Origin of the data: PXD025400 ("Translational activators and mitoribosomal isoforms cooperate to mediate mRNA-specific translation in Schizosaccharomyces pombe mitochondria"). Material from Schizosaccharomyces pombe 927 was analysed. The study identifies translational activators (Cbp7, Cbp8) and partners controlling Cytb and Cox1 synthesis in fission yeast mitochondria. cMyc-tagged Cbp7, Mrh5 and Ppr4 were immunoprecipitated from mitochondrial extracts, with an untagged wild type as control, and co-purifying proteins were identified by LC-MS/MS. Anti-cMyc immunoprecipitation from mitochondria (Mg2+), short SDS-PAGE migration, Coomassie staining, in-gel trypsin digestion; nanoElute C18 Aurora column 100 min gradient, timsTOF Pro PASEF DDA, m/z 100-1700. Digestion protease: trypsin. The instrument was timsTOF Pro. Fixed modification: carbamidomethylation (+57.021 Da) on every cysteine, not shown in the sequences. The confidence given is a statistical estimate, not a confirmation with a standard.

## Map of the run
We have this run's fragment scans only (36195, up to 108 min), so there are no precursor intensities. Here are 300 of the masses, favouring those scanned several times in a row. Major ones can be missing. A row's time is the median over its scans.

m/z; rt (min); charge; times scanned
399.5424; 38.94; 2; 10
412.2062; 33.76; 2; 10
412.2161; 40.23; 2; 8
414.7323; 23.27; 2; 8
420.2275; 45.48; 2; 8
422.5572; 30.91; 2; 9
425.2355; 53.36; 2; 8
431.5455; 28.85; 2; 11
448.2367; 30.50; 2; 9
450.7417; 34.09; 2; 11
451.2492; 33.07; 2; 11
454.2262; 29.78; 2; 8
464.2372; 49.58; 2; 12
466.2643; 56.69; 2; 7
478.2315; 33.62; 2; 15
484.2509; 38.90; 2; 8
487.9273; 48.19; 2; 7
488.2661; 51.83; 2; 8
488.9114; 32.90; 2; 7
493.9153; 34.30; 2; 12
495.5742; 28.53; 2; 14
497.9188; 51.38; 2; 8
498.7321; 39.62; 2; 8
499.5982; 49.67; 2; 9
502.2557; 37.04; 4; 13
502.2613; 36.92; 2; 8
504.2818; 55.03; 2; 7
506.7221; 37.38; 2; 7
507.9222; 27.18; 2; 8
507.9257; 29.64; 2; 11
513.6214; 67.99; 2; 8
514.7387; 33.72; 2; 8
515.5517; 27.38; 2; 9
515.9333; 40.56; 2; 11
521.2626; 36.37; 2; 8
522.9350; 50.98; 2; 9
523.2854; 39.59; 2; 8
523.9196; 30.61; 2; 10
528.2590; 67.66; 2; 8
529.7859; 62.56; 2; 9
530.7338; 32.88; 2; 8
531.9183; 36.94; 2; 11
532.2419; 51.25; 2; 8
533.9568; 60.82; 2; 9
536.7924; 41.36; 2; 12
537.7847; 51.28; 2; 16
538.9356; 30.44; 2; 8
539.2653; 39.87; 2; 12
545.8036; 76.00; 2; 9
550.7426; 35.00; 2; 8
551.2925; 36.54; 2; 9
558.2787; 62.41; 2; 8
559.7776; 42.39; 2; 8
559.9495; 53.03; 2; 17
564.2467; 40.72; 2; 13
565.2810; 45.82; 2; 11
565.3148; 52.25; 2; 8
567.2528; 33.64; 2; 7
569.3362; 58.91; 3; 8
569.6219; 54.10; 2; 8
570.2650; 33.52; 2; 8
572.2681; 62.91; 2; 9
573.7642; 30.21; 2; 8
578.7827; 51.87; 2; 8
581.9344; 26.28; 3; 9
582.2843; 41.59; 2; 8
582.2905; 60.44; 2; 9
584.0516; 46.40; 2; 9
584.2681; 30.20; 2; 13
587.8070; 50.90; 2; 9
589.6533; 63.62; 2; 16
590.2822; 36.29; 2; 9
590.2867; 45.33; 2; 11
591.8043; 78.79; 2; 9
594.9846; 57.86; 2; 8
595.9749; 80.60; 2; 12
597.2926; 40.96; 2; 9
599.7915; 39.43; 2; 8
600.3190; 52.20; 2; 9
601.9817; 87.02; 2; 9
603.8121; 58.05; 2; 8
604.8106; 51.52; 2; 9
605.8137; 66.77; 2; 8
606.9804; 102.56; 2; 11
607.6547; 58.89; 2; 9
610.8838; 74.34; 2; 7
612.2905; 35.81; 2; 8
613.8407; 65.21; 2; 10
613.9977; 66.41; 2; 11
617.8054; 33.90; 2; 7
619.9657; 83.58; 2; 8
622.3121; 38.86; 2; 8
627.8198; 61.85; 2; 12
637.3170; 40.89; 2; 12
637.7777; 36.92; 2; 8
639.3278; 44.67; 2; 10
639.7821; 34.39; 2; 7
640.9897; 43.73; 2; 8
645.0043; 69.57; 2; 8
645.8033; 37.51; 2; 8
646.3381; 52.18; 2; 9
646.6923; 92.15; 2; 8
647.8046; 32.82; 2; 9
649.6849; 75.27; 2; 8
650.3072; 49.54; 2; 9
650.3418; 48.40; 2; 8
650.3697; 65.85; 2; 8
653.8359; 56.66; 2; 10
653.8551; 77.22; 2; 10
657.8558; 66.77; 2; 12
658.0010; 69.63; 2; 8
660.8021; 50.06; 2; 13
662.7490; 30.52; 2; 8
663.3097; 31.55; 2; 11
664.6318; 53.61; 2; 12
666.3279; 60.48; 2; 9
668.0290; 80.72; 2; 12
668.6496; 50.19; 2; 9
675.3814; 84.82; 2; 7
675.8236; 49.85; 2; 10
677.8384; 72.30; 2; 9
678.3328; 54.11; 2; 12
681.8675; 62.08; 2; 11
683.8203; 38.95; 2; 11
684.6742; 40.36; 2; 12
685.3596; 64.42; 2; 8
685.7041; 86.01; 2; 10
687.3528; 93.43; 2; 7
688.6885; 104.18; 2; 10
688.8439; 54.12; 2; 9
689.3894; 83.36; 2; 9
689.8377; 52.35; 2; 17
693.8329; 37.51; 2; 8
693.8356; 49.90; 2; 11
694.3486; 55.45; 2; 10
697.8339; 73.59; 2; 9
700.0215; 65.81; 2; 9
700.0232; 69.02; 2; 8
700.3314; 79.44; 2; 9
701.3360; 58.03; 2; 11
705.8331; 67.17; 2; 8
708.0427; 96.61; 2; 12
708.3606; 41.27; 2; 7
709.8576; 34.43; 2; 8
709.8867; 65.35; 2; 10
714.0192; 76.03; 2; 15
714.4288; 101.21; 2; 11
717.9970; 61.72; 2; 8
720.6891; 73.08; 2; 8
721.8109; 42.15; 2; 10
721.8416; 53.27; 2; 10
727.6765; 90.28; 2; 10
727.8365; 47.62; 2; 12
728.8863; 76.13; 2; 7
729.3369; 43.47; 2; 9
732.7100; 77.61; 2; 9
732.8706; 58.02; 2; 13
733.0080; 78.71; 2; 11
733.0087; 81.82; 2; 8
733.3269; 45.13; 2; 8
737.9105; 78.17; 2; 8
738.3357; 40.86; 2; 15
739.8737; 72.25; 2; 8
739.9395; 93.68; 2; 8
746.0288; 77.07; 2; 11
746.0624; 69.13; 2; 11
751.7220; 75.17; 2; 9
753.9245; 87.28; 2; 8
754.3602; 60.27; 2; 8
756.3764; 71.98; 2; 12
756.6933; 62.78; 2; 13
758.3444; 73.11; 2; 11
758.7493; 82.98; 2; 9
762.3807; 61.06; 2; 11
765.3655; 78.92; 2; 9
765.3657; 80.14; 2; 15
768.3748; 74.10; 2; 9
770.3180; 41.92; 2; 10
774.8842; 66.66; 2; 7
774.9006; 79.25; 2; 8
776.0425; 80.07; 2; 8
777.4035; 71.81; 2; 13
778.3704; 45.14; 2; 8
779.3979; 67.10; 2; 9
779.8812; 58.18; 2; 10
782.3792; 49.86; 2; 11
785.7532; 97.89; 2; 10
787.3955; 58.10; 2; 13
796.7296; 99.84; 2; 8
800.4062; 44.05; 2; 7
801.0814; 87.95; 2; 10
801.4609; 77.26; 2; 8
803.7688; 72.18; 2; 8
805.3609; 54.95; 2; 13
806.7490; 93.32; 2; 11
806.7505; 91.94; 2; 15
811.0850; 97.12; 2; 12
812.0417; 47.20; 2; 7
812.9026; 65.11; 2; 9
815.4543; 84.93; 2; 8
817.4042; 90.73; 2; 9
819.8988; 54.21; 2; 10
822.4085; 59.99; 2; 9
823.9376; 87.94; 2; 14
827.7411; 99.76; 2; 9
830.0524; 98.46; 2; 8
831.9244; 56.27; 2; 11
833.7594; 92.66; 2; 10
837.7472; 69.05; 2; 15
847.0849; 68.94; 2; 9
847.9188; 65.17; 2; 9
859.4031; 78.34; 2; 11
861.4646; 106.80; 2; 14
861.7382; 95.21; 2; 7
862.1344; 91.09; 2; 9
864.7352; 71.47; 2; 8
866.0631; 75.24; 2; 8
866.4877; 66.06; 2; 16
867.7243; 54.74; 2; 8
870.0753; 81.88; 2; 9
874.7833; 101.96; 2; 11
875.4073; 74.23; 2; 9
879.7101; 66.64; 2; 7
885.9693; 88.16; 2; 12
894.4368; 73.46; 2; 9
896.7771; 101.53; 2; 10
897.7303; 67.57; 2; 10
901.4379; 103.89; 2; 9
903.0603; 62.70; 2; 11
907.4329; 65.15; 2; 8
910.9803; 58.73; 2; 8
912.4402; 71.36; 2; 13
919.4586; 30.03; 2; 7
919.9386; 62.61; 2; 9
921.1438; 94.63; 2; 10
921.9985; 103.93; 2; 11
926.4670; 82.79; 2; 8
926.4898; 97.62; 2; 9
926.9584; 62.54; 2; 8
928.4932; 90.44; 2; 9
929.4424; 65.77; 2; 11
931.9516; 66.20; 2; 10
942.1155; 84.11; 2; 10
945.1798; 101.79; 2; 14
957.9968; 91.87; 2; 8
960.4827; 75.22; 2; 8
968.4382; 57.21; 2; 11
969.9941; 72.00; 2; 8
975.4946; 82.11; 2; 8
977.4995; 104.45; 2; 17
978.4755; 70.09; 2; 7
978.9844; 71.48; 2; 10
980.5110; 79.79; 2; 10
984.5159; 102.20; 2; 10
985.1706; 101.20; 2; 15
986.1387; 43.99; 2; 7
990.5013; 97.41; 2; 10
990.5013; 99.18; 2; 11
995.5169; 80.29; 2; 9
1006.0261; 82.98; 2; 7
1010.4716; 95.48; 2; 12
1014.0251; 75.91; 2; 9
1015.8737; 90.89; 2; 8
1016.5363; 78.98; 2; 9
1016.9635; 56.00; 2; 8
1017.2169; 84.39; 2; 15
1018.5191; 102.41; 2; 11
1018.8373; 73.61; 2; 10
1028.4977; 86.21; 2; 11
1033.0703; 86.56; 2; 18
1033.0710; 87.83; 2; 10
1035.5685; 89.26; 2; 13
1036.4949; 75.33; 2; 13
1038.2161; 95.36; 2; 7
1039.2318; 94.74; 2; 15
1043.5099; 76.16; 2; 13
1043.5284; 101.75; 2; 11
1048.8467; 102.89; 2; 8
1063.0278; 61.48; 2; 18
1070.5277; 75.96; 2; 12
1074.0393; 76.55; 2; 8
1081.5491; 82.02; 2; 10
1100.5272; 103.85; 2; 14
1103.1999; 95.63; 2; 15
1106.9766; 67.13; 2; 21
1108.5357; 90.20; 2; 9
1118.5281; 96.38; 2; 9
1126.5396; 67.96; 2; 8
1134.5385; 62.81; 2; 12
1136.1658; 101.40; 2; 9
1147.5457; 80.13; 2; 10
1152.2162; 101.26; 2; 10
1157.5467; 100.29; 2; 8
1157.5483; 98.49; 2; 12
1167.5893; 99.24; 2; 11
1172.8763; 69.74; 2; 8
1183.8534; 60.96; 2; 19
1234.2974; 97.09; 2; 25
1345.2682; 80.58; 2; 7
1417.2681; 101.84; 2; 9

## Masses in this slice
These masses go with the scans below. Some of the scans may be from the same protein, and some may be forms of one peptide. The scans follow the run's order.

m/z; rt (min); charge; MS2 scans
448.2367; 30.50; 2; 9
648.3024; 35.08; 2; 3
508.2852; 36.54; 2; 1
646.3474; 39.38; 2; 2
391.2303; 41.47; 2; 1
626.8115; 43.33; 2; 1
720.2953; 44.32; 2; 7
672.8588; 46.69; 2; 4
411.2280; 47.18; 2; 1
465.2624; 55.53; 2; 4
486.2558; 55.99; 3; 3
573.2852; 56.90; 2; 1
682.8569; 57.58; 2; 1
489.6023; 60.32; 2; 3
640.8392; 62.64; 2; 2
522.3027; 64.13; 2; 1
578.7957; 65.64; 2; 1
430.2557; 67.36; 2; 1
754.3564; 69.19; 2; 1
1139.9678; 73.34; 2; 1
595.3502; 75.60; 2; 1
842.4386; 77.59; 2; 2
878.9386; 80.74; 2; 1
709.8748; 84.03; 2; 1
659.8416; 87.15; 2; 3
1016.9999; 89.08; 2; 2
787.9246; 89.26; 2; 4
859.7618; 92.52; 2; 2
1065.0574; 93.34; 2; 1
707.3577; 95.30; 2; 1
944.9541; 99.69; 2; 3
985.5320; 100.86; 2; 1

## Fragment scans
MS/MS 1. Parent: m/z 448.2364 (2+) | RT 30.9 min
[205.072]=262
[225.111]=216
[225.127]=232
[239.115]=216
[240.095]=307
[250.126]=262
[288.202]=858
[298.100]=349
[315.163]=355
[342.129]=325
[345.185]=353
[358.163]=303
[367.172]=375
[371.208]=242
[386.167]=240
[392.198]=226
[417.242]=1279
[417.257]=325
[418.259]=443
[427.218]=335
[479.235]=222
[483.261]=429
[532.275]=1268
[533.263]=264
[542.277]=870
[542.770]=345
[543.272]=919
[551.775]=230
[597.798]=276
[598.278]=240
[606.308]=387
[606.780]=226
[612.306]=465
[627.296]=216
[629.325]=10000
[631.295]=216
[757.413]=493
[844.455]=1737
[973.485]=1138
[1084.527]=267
Peptide call: unidentified

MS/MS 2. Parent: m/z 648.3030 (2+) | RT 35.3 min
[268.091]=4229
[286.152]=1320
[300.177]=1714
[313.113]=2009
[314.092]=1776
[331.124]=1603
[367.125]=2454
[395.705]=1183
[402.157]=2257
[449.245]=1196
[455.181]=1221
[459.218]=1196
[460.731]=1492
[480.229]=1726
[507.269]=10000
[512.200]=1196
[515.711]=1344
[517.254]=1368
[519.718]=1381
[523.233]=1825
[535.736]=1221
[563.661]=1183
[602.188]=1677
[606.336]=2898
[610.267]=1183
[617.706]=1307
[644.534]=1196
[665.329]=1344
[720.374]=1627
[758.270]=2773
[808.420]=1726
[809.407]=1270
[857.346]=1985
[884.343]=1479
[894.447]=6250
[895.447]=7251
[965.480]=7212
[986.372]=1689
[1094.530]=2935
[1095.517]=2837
Peptide call: NSEASSNVGFQR (prob. 0.99)
Protein: Small ribosomal subunit protein bS18m (rsm18, Q9USL7)
Labelled peaks: 507.269 y4; 606.336 y5; 720.374 y6; 894.447 y8; 965.480 y9; 1094.530 y10; 331.124 b3; 402.157 b4; 286.152 y2-NH3; 313.113 b3-H2O; 314.092 b3-NH3

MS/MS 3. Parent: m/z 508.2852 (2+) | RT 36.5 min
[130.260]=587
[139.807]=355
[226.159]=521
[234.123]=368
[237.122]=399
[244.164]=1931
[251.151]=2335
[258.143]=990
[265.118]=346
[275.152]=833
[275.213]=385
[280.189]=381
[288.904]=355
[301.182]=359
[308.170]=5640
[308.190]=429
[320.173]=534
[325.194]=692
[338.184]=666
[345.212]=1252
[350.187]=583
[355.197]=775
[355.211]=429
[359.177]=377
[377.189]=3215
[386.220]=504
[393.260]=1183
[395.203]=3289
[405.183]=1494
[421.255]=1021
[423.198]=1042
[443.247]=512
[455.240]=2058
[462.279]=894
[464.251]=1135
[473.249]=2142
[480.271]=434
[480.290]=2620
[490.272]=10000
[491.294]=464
Peptide call: no confident match

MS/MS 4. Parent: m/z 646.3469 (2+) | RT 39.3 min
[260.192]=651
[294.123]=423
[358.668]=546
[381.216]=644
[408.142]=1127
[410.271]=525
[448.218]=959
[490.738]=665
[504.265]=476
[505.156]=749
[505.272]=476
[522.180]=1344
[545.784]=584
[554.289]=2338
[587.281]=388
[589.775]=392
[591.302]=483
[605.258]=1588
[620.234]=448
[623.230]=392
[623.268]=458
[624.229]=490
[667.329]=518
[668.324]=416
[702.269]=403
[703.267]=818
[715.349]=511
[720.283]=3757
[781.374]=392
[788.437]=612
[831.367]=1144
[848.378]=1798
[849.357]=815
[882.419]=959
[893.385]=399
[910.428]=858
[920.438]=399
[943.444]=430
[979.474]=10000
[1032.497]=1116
Peptide call: LAKPTNYEDIK (prob. 0.99)
Protein: Glyceraldehyde-3-phosphate dehydrogenase 2 (gpd3, O43026) (or a close relative)
Labelled peaks: 260.192 y2; 504.265 y4; 667.329 y5; 781.374 y6; 882.419 y7; 979.474 y8; 554.289 y9^2; 410.271 b4; 788.437 b7; 1032.497 b9; 408.142 internal-YED; 522.180 internal-NYED; 605.258 internal-PTNYE; 720.283 internal-PTNYED

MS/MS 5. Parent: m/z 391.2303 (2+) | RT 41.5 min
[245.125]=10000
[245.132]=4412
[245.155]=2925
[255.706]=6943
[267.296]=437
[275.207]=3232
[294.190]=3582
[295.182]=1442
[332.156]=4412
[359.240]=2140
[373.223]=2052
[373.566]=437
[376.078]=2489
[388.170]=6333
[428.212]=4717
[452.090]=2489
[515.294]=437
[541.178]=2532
Peptide call: not identified

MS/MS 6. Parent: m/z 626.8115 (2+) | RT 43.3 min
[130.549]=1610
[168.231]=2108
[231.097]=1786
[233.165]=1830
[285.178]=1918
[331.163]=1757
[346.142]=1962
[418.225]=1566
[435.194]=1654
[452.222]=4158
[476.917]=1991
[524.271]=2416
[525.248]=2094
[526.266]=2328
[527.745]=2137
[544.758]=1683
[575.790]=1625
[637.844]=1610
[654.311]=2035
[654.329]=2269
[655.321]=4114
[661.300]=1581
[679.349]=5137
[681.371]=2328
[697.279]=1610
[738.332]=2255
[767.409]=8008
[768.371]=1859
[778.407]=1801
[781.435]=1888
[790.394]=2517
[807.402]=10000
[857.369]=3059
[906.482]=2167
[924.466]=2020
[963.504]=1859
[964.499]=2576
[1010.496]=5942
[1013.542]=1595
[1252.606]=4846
Peptide call: TSTGVQNLYNR (prob. 0.85)
Protein: Methylenetetrahydrofolate reductase 1 (met9, Q10258)
Labelled peaks: 452.222 y3; 679.349 y5; 807.402 y6; 906.482 y7; 963.504 y8; 435.194 y3-NH3; 790.394 y6-NH3; 524.271 y9-NH3^2

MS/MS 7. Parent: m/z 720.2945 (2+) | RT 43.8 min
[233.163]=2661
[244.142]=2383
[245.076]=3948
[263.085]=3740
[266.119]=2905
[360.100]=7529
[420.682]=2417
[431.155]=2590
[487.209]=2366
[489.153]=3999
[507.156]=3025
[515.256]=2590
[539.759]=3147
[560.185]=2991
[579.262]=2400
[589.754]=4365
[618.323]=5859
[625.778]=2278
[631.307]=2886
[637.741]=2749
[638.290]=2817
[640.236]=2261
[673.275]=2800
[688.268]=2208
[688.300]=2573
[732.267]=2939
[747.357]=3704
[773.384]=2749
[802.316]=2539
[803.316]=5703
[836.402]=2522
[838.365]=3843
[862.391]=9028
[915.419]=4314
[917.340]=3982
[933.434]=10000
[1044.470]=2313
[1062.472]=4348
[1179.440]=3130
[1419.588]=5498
Peptide call: FLNKDEDAEDDE (prob. 0.99)
Protein: Cytochrome b-c1 complex subunit 9 (qcr9, O74433)
Labelled peaks: 263.085 y2; 507.156 y4; 1179.440 y10; 618.323 b5; 747.357 b6; 862.391 b7; 933.434 b8; 1062.472 b9; 245.076 y2-H2O; 360.100 y3-H2O; 489.153 y4-H2O; 560.185 y5-H2O; 915.419 b8-H2O; 1044.470 b9-H2O; 233.163 a2

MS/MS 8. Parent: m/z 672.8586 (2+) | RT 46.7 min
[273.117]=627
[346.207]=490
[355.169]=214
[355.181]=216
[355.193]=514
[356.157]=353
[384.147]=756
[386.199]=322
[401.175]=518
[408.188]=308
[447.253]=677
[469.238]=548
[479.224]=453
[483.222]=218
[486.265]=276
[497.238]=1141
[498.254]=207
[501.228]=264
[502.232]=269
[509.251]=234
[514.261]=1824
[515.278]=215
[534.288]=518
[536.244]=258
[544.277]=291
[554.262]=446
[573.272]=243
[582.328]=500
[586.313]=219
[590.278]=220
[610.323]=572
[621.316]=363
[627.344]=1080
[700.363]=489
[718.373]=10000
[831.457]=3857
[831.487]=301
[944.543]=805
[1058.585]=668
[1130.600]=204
Peptide call: GASANIIPSSTGAAK (prob. 0.99)
Protein: Glyceraldehyde-3-phosphate dehydrogenase 2 (gpd3, O43026) (or a close relative)
Labelled peaks: 346.207 y4; 447.253 y5; 534.288 y6; 621.316 y7; 718.373 y8; 831.457 y9; 944.543 y10; 1058.585 y11; 401.175 b5; 514.261 b6; 627.344 b7; 700.363 y8-H2O; 384.147 b5-NH3; 497.238 b6-NH3; 610.323 b7-NH3; 486.265 a6; 273.117 internal-SAN; 501.228 internal-PSSTGA

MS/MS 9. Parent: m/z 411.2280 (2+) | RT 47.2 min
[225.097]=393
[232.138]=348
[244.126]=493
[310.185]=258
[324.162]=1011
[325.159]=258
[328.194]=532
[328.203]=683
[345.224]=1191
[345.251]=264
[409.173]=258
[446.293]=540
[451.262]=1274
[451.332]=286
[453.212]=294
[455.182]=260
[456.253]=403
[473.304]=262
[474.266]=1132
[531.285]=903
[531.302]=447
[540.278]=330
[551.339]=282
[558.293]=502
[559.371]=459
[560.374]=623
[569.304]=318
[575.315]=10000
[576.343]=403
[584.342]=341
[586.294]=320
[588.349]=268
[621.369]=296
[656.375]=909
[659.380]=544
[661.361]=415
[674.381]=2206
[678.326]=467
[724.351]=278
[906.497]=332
Peptide call: FVTELGR (prob. 0.99)
Protein: Small ribosomal subunit protein bS18m (rsm18, Q9USL7)
Labelled peaks: 232.138 y2; 345.224 y3; 474.266 y4; 575.315 y5; 674.381 y6; 328.194 y3-NH3; 456.253 y4-H2O; 558.293 y5-NH3; 656.375 y6-H2O

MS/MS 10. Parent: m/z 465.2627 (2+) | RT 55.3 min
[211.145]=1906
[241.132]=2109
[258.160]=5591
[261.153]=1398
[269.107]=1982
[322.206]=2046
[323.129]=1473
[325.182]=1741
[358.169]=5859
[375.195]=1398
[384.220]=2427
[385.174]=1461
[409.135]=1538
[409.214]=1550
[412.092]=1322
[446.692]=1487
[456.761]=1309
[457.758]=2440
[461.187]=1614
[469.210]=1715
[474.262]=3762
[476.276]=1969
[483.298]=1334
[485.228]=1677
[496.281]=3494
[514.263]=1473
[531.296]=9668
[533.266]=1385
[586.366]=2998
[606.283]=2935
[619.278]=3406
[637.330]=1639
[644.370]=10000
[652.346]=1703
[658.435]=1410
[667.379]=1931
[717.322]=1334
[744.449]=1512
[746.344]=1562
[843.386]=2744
Peptide call: WVIGVNNK (prob. 0.98)
Protein: Iron transport multicopper oxidase fio1 (fio1, Q09920)
Labelled peaks: 261.153 y2; 375.195 y3; 474.262 y4; 644.370 y6; 358.169 y3-NH3; 652.346 b6-NH3; 258.160 a2; 384.220 internal-IGVN

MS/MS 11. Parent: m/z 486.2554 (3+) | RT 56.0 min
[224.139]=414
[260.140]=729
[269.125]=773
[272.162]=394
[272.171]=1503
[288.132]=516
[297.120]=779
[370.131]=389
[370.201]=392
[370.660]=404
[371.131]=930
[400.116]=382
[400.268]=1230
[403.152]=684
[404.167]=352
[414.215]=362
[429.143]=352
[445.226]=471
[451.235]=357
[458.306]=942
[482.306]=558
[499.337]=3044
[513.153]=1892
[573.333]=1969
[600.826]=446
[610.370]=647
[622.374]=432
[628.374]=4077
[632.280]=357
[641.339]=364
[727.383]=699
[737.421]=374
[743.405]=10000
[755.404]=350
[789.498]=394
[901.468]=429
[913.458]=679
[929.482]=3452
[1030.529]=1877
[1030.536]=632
Peptide call: ANAGLTWDEVKPR (prob. 0.99)
Protein: Cytochrome b-c1 complex subunit 9 (qcr9, O74433)
Labelled peaks: 272.171 y2; 400.268 y3; 499.337 y4; 628.374 y5; 743.405 y6; 929.482 y7; 1030.529 y8; 600.826 y10^2; 482.306 y4-NH3; 610.370 y5-H2O; 297.120 b4-NH3; 260.140 internal-TW-CO; 272.162 internal-GLT; 288.132 internal-TW

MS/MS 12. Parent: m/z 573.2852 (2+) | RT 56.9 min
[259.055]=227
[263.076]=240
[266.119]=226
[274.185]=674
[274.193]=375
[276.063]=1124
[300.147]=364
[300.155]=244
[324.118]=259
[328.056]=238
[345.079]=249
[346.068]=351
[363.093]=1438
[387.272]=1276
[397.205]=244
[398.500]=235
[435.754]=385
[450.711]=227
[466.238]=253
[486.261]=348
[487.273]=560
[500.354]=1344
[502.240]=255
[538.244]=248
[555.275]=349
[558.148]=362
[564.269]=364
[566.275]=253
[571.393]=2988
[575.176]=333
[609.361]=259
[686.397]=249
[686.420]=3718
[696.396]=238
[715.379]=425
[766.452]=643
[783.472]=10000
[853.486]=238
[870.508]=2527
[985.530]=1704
Peptide call: CDSPDAILVR (prob. 0.99)
Protein: CRAL-TRIO domain-containing protein C589.09, mitochondrial (SPAC589.09, Q9HDZ5)
Labelled peaks: 274.185 y2; 387.272 y3; 500.354 y4; 571.393 y5; 686.420 y6; 783.472 y7; 870.508 y8; 435.754 y8^2; 985.530 y9; 276.063 b2; 363.093 b3; 575.176 b5; 766.452 y7-NH3; 853.486 y8-NH3; 564.269 precursor-H2O^2; 300.155 internal-DAI; 397.205 internal-PDAI; 609.361 internal-PDAILV

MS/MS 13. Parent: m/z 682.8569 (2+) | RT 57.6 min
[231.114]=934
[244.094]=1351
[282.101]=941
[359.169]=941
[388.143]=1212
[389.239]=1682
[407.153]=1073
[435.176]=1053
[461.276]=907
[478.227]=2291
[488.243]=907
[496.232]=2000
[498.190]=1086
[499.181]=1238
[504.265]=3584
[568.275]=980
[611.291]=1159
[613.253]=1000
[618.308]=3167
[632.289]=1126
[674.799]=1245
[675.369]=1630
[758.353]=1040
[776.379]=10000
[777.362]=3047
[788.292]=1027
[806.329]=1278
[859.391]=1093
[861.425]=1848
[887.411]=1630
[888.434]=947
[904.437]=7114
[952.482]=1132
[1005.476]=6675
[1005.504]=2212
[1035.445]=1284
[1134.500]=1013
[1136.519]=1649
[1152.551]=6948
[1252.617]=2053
Peptide call: IVFTQSANDLEK (prob. 0.99)
Protein: CRAL-TRIO domain-containing protein C589.09, mitochondrial (SPAC589.09, Q9HDZ5)
Labelled peaks: 389.239 y3; 504.265 y4; 618.308 y5; 776.379 y7; 904.437 y8; 1005.476 y9; 1152.551 y10; 461.276 b4; 887.411 y8-NH3; 388.143 internal-SAND

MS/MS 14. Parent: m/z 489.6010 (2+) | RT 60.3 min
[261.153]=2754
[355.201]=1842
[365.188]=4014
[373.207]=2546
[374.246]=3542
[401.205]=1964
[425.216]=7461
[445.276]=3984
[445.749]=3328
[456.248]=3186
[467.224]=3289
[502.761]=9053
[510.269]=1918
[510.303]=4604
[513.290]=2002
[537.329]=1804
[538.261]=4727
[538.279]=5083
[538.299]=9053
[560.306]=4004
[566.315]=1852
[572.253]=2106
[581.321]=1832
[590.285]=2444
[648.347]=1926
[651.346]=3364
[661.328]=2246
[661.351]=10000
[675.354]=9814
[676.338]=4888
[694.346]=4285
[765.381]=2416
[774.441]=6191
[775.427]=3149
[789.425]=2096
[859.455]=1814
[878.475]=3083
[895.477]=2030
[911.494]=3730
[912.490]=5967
Peptide call: unassigned

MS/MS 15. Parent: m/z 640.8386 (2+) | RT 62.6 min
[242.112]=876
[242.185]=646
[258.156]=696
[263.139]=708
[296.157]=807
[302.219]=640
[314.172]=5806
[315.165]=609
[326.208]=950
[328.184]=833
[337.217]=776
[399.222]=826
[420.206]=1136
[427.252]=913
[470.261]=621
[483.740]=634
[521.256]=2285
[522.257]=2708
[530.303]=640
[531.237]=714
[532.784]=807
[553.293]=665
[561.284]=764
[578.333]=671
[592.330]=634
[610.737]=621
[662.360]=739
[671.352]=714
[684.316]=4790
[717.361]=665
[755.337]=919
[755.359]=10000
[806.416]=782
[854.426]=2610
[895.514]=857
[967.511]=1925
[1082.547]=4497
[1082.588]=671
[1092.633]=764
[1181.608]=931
Peptide call: VVDLVAYTASKD (prob. 0.99)
Protein: Glyceraldehyde-3-phosphate dehydrogenase 2 (gpd3, O43026)
Labelled peaks: 420.206 y4; 521.256 y5; 684.316 y6; 755.359 y7; 854.426 y8; 967.511 y9; 1082.547 y10; 1181.608 y11; 314.172 b3; 427.252 b4; 296.157 b3-H2O; 399.222 internal-DLVA

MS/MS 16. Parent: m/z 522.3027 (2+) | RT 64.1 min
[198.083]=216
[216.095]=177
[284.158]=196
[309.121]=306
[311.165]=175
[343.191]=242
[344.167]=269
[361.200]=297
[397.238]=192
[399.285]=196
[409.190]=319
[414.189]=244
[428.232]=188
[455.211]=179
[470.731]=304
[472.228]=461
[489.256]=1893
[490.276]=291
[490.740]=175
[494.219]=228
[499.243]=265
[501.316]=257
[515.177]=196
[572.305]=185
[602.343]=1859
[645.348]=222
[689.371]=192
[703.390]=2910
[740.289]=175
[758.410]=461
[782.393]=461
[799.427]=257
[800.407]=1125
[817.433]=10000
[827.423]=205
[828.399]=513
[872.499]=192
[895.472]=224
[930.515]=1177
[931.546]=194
Peptide call: LINTLQWR (prob. 0.99)
Protein: CRAL-TRIO domain-containing protein C589.09, mitochondrial (SPAC589.09, Q9HDZ5)
Labelled peaks: 361.200 y2; 489.256 y3; 602.343 y4; 703.390 y5; 817.433 y6; 930.515 y7; 344.167 y2-NH3; 472.228 y3-NH3; 343.191 y5-H2O^2; 799.427 y6-H2O; 800.407 y6-NH3; 428.232 internal-LQW

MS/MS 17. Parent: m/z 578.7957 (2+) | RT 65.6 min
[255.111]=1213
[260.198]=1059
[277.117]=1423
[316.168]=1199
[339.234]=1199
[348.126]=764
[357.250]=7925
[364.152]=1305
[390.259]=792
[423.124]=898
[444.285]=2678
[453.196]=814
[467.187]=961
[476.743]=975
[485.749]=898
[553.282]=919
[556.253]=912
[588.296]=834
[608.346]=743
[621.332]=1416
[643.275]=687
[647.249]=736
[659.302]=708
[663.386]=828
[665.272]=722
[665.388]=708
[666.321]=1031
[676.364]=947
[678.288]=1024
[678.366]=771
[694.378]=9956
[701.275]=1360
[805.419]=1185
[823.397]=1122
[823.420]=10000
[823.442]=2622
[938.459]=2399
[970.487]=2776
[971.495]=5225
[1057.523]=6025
Peptide call: VSFESYSPLK (prob. 0.99)
Protein: CRAL-TRIO domain-containing protein C589.09, mitochondrial (SPAC589.09, Q9HDZ5)
Labelled peaks: 260.198 y2; 357.250 y3; 444.285 y4; 694.378 y6; 823.420 y7; 970.487 y8; 485.749 y8^2; 1057.523 y9; 676.364 y6-H2O; 476.743 y8-H2O^2; 316.168 b3-H2O; 277.117 internal-FE; 364.152 internal-SFE

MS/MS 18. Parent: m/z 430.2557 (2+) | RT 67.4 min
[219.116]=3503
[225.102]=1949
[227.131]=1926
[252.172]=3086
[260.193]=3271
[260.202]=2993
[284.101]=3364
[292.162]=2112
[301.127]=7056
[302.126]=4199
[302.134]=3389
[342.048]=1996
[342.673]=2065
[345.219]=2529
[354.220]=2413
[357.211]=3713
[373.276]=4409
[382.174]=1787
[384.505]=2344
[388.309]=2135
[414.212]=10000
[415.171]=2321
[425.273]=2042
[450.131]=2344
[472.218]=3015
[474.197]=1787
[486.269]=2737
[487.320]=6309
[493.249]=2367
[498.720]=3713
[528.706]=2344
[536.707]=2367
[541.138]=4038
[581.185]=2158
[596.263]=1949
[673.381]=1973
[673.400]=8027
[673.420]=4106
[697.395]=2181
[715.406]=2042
Peptide call: SVWNIIK (prob. 0.65)
Protein: CRAL-TRIO domain-containing protein C589.09, mitochondrial (SPAC589.09, Q9HDZ5), if the peptide is right
Labelled peaks: 260.193 y2; 373.276 y3; 487.320 y4; 673.400 y5

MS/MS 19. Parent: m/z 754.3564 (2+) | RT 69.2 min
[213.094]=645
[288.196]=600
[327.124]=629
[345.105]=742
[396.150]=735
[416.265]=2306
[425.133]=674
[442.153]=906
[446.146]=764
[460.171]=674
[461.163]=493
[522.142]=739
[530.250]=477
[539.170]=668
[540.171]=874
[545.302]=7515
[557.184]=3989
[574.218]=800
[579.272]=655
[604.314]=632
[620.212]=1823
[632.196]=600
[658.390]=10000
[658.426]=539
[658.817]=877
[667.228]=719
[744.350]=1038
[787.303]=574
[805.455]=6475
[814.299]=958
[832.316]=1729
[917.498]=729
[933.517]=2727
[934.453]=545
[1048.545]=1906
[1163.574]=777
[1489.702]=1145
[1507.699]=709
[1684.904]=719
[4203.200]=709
Peptide call: ETNDDQFLEQLR (prob. 0.99)
Protein: CRAL-TRIO domain-containing protein C589.09, mitochondrial (SPAC589.09, Q9HDZ5)
Labelled peaks: 416.265 y3; 545.302 y4; 658.390 y5; 805.455 y6; 933.517 y7; 1048.545 y8; 1163.574 y9; 460.171 b4; 327.124 b3-H2O; 442.153 b4-H2O; 557.184 b5-H2O; 832.316 b7-H2O; 1507.699 precursor; 345.105 internal-NDD

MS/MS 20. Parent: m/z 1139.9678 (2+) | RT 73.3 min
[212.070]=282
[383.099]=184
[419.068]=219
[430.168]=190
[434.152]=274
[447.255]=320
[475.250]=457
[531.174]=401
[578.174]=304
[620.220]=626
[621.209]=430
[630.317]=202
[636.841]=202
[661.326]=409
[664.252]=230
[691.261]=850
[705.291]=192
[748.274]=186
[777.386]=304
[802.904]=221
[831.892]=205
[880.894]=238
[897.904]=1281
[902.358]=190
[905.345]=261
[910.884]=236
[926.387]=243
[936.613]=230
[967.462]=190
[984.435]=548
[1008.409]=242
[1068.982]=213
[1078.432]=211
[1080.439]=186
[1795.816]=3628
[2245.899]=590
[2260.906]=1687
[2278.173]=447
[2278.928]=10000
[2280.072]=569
Peptide call: LCCDAAGTNFANCYWNVDK (prob. 0.90)
Protein: CRAL-TRIO domain-containing protein C589.09, mitochondrial (SPAC589.09, Q9HDZ5)
Labelled peaks: 475.250 y4; 661.326 y5; 984.435 y7; 434.152 b3; 620.220 b5; 691.261 b6; 748.274 b7; 1080.439 y8-H2O; 531.174 b4-H2O; 2278.928 precursor

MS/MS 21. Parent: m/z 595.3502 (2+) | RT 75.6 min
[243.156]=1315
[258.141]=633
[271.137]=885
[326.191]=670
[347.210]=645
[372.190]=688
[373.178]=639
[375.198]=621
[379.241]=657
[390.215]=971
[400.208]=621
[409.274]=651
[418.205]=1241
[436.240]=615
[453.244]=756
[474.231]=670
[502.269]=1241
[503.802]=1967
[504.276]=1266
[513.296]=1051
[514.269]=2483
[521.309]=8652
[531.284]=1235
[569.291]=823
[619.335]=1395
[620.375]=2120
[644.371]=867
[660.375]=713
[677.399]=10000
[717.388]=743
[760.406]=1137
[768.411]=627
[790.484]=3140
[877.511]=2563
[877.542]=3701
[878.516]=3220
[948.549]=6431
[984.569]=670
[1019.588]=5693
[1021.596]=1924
Peptide call: AVAASLGVNFLK (prob. 0.99)
Protein: Probable 26S proteasome subunit rpt4 (rpt4, O74445)
Labelled peaks: 521.309 y4; 620.375 y5; 677.399 y6; 790.484 y7; 877.511 y8; 948.549 y9; 1019.588 y10; 513.296 b6; 504.276 y4-NH3; 660.375 y6-NH3; 418.205 internal-GVNF

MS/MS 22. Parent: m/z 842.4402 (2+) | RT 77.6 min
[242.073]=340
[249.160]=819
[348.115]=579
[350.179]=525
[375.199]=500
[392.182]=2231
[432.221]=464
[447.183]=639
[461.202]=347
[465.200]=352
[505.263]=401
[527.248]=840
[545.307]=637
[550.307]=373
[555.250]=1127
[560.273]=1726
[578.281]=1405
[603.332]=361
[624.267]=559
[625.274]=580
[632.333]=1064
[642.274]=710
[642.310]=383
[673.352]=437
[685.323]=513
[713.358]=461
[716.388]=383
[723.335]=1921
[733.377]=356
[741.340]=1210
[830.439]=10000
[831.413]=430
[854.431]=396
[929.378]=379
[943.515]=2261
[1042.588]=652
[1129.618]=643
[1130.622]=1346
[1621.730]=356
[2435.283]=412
Peptide call: YIDYSVIPTSLGGGNK (prob. 0.99)
Protein: CRAL-TRIO domain-containing protein C589.09, mitochondrial (SPAC589.09, Q9HDZ5)
Labelled peaks: 375.199 y4; 432.221 y5; 545.307 y6; 632.333 y7; 733.377 y8; 830.439 y9; 943.515 y10; 1042.588 y11; 1129.618 y12; 392.182 b3; 555.250 b4; 642.274 b5; 741.340 b6; 854.431 b7; 624.267 b5-H2O; 723.335 b6-H2O; 249.160 a2; 527.248 a4; 465.200 internal-DYSV

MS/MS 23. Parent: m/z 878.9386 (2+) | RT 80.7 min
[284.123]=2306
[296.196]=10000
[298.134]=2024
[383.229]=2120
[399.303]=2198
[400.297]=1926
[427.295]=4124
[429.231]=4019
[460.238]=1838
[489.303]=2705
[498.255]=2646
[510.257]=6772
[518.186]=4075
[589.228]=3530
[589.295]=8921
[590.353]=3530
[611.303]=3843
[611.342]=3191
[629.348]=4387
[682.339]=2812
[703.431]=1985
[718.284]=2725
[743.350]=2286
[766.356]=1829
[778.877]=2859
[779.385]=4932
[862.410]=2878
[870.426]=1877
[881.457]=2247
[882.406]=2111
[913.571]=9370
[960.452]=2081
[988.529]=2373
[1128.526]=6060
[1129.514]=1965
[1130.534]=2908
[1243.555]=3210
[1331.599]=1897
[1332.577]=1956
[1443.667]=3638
Peptide call: VTILSDPADYATFTDK (prob. 0.99)
Protein: Bifunctional purine biosynthesis protein ade10 (ade10, O74928)
Labelled peaks: 510.257 y4; 611.303 y5; 682.339 y6; 1128.526 y10; 1243.555 y11; 1443.667 y13; 778.877 y14^2; 427.295 b4; 629.348 b6; 296.196 b3-H2O; 611.342 b6-H2O; 870.426 precursor-NH3^2; 284.123 internal-DPA; 779.385 y14^2 13C

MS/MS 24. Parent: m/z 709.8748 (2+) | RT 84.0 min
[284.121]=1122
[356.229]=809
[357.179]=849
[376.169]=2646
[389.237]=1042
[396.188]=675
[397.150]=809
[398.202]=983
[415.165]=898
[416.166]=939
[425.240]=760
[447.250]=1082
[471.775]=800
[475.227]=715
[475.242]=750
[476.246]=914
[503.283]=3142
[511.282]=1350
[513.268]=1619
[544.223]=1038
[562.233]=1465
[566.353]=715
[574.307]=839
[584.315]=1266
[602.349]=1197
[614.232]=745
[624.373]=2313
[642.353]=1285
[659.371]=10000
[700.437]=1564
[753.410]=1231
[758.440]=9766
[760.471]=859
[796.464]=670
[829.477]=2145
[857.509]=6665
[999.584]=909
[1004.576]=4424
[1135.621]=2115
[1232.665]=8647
Peptide call: DAPMFVVGVNLEK (prob. 0.99)
Protein: Glyceraldehyde-3-phosphate dehydrogenase 2 (gpd3, O43026)
Labelled peaks: 389.237 y3; 503.283 y4; 602.349 y5; 659.371 y6; 758.440 y7; 857.509 y8; 1004.576 y9; 1135.621 y10; 1232.665 y11; 284.121 b3; 415.165 b4; 562.233 b5; 642.353 y6-NH3; 397.150 b4-H2O; 544.223 b5-H2O; 357.179 internal-NLE; 376.169 internal-PMF; 574.307 internal-PMFVV

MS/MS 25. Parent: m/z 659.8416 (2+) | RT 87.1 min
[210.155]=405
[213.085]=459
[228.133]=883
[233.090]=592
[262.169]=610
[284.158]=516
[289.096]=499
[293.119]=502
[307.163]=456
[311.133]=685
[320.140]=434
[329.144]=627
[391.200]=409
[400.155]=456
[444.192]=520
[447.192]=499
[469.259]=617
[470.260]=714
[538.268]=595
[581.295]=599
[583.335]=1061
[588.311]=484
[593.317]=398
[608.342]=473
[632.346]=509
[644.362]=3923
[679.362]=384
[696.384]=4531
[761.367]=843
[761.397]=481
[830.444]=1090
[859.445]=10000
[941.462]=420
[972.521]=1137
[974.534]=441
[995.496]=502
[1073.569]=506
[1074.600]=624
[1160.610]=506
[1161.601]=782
Peptide call: ASSTIYNIFFR (prob. 0.99)
Protein: Cytochrome b-c1 complex subunit 9 (qcr9, O74433)
Labelled peaks: 469.259 y3; 696.384 y5; 859.445 y6; 972.521 y7; 1073.569 y8; 1160.610 y9; 679.362 y5-NH3; 329.144 b4-H2O; 228.133 internal-NI; 391.200 internal-IYN; 538.268 internal-YNIF

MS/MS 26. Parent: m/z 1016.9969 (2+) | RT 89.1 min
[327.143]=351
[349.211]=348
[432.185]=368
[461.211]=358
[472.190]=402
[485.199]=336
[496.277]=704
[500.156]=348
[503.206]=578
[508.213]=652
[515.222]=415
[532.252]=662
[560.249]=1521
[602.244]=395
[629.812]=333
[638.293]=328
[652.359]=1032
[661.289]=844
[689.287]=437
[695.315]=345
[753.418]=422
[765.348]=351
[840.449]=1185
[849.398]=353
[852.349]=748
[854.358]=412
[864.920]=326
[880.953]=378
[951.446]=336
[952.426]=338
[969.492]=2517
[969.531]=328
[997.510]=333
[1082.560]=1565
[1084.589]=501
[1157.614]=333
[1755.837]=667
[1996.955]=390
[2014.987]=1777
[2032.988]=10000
Peptide call: WSASGAEYVIESTGVFTTK (prob. 0.99)
Protein: Glyceraldehyde-3-phosphate dehydrogenase 2 (gpd3, O43026)
Labelled peaks: 349.211 y3; 496.277 y4; 652.359 y6; 753.418 y7; 840.449 y8; 969.492 y9; 1082.560 y10; 432.185 b4; 560.249 b6; 689.287 b7; 852.349 b8; 327.143 b3-H2O; 532.252 a6; 2032.988 precursor

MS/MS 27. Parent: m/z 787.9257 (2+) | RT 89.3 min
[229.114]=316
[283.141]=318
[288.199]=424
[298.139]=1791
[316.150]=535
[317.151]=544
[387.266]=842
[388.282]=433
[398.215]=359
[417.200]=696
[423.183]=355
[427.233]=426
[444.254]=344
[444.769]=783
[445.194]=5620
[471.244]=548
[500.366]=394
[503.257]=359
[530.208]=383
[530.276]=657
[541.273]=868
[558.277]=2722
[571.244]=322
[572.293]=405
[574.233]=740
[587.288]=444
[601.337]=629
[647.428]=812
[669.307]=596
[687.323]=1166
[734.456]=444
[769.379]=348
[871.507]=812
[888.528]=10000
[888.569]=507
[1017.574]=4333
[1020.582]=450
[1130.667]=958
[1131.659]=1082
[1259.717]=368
Peptide call: DTVEIEPGSFIVIR (prob. 0.99)
Protein: Iron transport multicopper oxidase fio1 (fio1, Q09920)
Labelled peaks: 288.199 y2; 387.266 y3; 647.428 y5; 734.456 y6; 888.528 y8; 444.769 y8^2; 1017.574 y9; 1130.667 y10; 1259.717 y11; 316.150 b3; 445.194 b4; 558.277 b5; 687.323 b6; 871.507 y8-NH3; 298.139 b3-H2O; 669.307 b6-H2O; 417.200 a4; 471.244 internal-VEIE; 601.337 internal-PGSFIV

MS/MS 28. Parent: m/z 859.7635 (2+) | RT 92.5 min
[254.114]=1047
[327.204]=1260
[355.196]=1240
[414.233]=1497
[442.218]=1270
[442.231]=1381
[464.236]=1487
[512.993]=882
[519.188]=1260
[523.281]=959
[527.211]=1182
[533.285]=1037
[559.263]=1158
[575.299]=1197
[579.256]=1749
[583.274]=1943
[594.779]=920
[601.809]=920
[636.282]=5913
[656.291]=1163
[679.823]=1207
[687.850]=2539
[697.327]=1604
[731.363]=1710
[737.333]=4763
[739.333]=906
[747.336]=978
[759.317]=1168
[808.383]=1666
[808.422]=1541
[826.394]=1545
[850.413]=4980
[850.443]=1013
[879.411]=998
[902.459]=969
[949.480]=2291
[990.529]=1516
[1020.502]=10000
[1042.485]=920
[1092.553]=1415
Peptide call: no confident match

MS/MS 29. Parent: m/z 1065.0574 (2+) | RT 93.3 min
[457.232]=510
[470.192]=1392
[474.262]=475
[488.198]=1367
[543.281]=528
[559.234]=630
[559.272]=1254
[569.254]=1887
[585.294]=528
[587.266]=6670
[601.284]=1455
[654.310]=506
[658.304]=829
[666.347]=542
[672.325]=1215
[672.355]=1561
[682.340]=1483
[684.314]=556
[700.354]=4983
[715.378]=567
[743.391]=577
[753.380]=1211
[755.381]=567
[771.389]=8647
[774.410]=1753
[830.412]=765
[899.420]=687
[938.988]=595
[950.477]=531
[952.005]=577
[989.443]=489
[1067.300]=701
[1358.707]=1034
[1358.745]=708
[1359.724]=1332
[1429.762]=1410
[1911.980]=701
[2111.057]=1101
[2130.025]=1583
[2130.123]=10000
Peptide call: EVSDGVIAPGYEPEALELLK (prob. 0.60)
Protein: Bifunctional purine biosynthesis protein ade10 (ade10, O74928), if the peptide is right
Labelled peaks: 1358.707 y12; 1429.762 y13; 715.378 y13^2; 488.198 b5; 587.266 b6; 700.354 b7; 771.389 b8; 470.192 b5-H2O; 569.254 b6-H2O; 682.340 b7-H2O; 753.380 b8-H2O; 559.272 a6; 672.355 a7; 743.391 a8

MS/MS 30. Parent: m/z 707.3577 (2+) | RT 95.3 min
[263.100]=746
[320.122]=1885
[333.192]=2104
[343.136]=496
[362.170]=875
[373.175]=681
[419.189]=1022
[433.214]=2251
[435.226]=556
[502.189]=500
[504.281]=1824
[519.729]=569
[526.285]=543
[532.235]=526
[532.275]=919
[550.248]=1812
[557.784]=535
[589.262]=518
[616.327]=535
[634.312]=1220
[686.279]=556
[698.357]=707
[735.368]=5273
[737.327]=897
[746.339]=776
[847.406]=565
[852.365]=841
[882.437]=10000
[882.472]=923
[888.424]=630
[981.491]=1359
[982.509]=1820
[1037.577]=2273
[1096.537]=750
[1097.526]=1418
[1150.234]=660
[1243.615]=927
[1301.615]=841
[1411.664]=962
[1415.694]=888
Peptide call: IGFDVFTDSVWK (prob. 0.99)
Protein: Cytochrome b-c1 complex subunit 9 (qcr9, O74433)
Labelled peaks: 333.192 y2; 634.312 y5; 735.368 y6; 882.437 y7; 981.491 y8; 1096.537 y9; 1243.615 y10; 433.214 b4; 532.275 b5; 504.281 a5; 698.357 precursor-H2O^2; 320.122 internal-GFD; 362.170 internal-FDV

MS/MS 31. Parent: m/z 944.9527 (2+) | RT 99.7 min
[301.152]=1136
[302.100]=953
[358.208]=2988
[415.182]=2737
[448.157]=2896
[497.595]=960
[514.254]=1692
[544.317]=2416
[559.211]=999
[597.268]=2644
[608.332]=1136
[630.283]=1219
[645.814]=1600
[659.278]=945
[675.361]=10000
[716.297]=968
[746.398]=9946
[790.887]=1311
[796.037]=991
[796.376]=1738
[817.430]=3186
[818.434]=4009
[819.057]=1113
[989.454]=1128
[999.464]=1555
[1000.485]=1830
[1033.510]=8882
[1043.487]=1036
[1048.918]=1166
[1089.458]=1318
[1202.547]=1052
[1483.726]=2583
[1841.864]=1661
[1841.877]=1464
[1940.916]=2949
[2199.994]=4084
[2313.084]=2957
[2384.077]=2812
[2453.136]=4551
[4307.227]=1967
Peptide call: unassigned

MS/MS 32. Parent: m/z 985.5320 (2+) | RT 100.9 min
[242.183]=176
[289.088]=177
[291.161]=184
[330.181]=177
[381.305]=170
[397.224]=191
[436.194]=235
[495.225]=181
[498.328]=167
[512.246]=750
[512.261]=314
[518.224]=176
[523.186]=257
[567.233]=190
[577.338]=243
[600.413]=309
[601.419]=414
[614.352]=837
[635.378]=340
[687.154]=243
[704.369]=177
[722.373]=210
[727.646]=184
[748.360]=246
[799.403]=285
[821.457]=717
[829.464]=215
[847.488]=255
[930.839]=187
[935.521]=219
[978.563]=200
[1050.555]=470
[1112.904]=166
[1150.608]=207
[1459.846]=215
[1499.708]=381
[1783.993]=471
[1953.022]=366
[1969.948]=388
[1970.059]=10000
Peptide call: WPIDPLVVDYGDQVIIK (prob. 0.99)
Protein: Iron transport multicopper oxidase fio1 (fio1, Q09920)
Labelled peaks: 600.413 y5; 935.521 y8; 1050.555 y9; 1783.993 y16; 397.224 b3; 512.246 b4; 722.373 b6; 821.457 b7; 704.369 b6-H2O; 1970.059 precursor

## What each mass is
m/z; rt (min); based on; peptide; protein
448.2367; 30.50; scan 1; no label; -
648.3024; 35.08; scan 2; NSEASSNVGFQR; rsm18
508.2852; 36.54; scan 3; no label; -
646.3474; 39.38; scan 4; LAKPTNYEDIK; gpd3 (or a close relative)
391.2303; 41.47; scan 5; no label; -
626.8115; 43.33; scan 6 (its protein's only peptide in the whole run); TSTGVQNLYNR; met9 (rests on one peptide)
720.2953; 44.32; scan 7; FLNKDEDAEDDE; qcr9
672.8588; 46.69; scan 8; GASANIIPSSTGAAK; gpd3 (or a close relative)
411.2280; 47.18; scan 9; FVTELGR; rsm18
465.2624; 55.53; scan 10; WVIGVNNK; fio1
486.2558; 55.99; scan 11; ANAGLTWDEVKPR; qcr9
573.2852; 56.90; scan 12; CDSPDAILVR; SPAC589.09
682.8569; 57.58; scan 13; IVFTQSANDLEK; SPAC589.09
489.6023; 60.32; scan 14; no label; -
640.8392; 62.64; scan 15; VVDLVAYTASKD; gpd3
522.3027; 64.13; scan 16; LINTLQWR; SPAC589.09
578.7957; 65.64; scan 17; VSFESYSPLK; SPAC589.09
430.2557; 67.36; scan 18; SVWNIIK (uncertain); SPAC589.09, if the peptide is right
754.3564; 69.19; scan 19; ETNDDQFLEQLR; SPAC589.09
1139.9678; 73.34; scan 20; LCCDAAGTNFANCYWNVDK; SPAC589.09
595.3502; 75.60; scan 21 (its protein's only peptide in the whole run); AVAASLGVNFLK; rpt4 (rests on one peptide)
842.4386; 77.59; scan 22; YIDYSVIPTSLGGGNK; SPAC589.09
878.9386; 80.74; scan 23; VTILSDPADYATFTDK; ade10
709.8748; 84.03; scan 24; DAPMFVVGVNLEK; gpd3
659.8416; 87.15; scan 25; ASSTIYNIFFR; qcr9
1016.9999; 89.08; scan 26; WSASGAEYVIESTGVFTTK; gpd3
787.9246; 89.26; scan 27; DTVEIEPGSFIVIR; fio1
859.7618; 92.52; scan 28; no label; -
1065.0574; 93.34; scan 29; EVSDGVIAPGYEPEALELLK (uncertain); ade10, if the peptide is right
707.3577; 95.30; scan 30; IGFDVFTDSVWK; qcr9
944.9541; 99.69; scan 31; no label; -
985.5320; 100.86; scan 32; WPIDPLVVDYGDQVIIK; fio1

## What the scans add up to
- Scans 2 and 9: 2 peptides of Small ribosomal subunit protein bS18m (rsm18, Q9USL7). These scans cover residues 41-52 and 119-125 of its 166 residues.
- Scans 4, 8, 15, 24 and 26: 5 peptides of Glyceraldehyde-3-phosphate dehydrogenase 2 (gpd3, O43026). These scans cover residues 87-105, 127-139, 201-215, 249-259 and 324-335 of its 335 residues. 2 of the peptides could also come from a close relative.
- Scans 7, 11, 25 and 30: 4 peptides of Cytochrome b-c1 complex subunit 9 (qcr9, O74433). These scans cover residues 2-12, 30-41 and 43-67 of its 67 residues.
- Scans 10, 27 and 32: 3 peptides of Iron transport multicopper oxidase fio1 (fio1, Q09920). These scans cover residues 47-71 and 455-468 of its 622 residues.
- Scans 12, 13, 16, 17, 19, 20 and 22: 7 peptides of CRAL-TRIO domain-containing protein C589.09, mitochondrial (SPAC589.09, Q9HDZ5). These scans cover residues 41-50, 76-85, 101-108, 126-137, 267-294 and 353-371 of its 388 residues. Scan 18 may belong here too.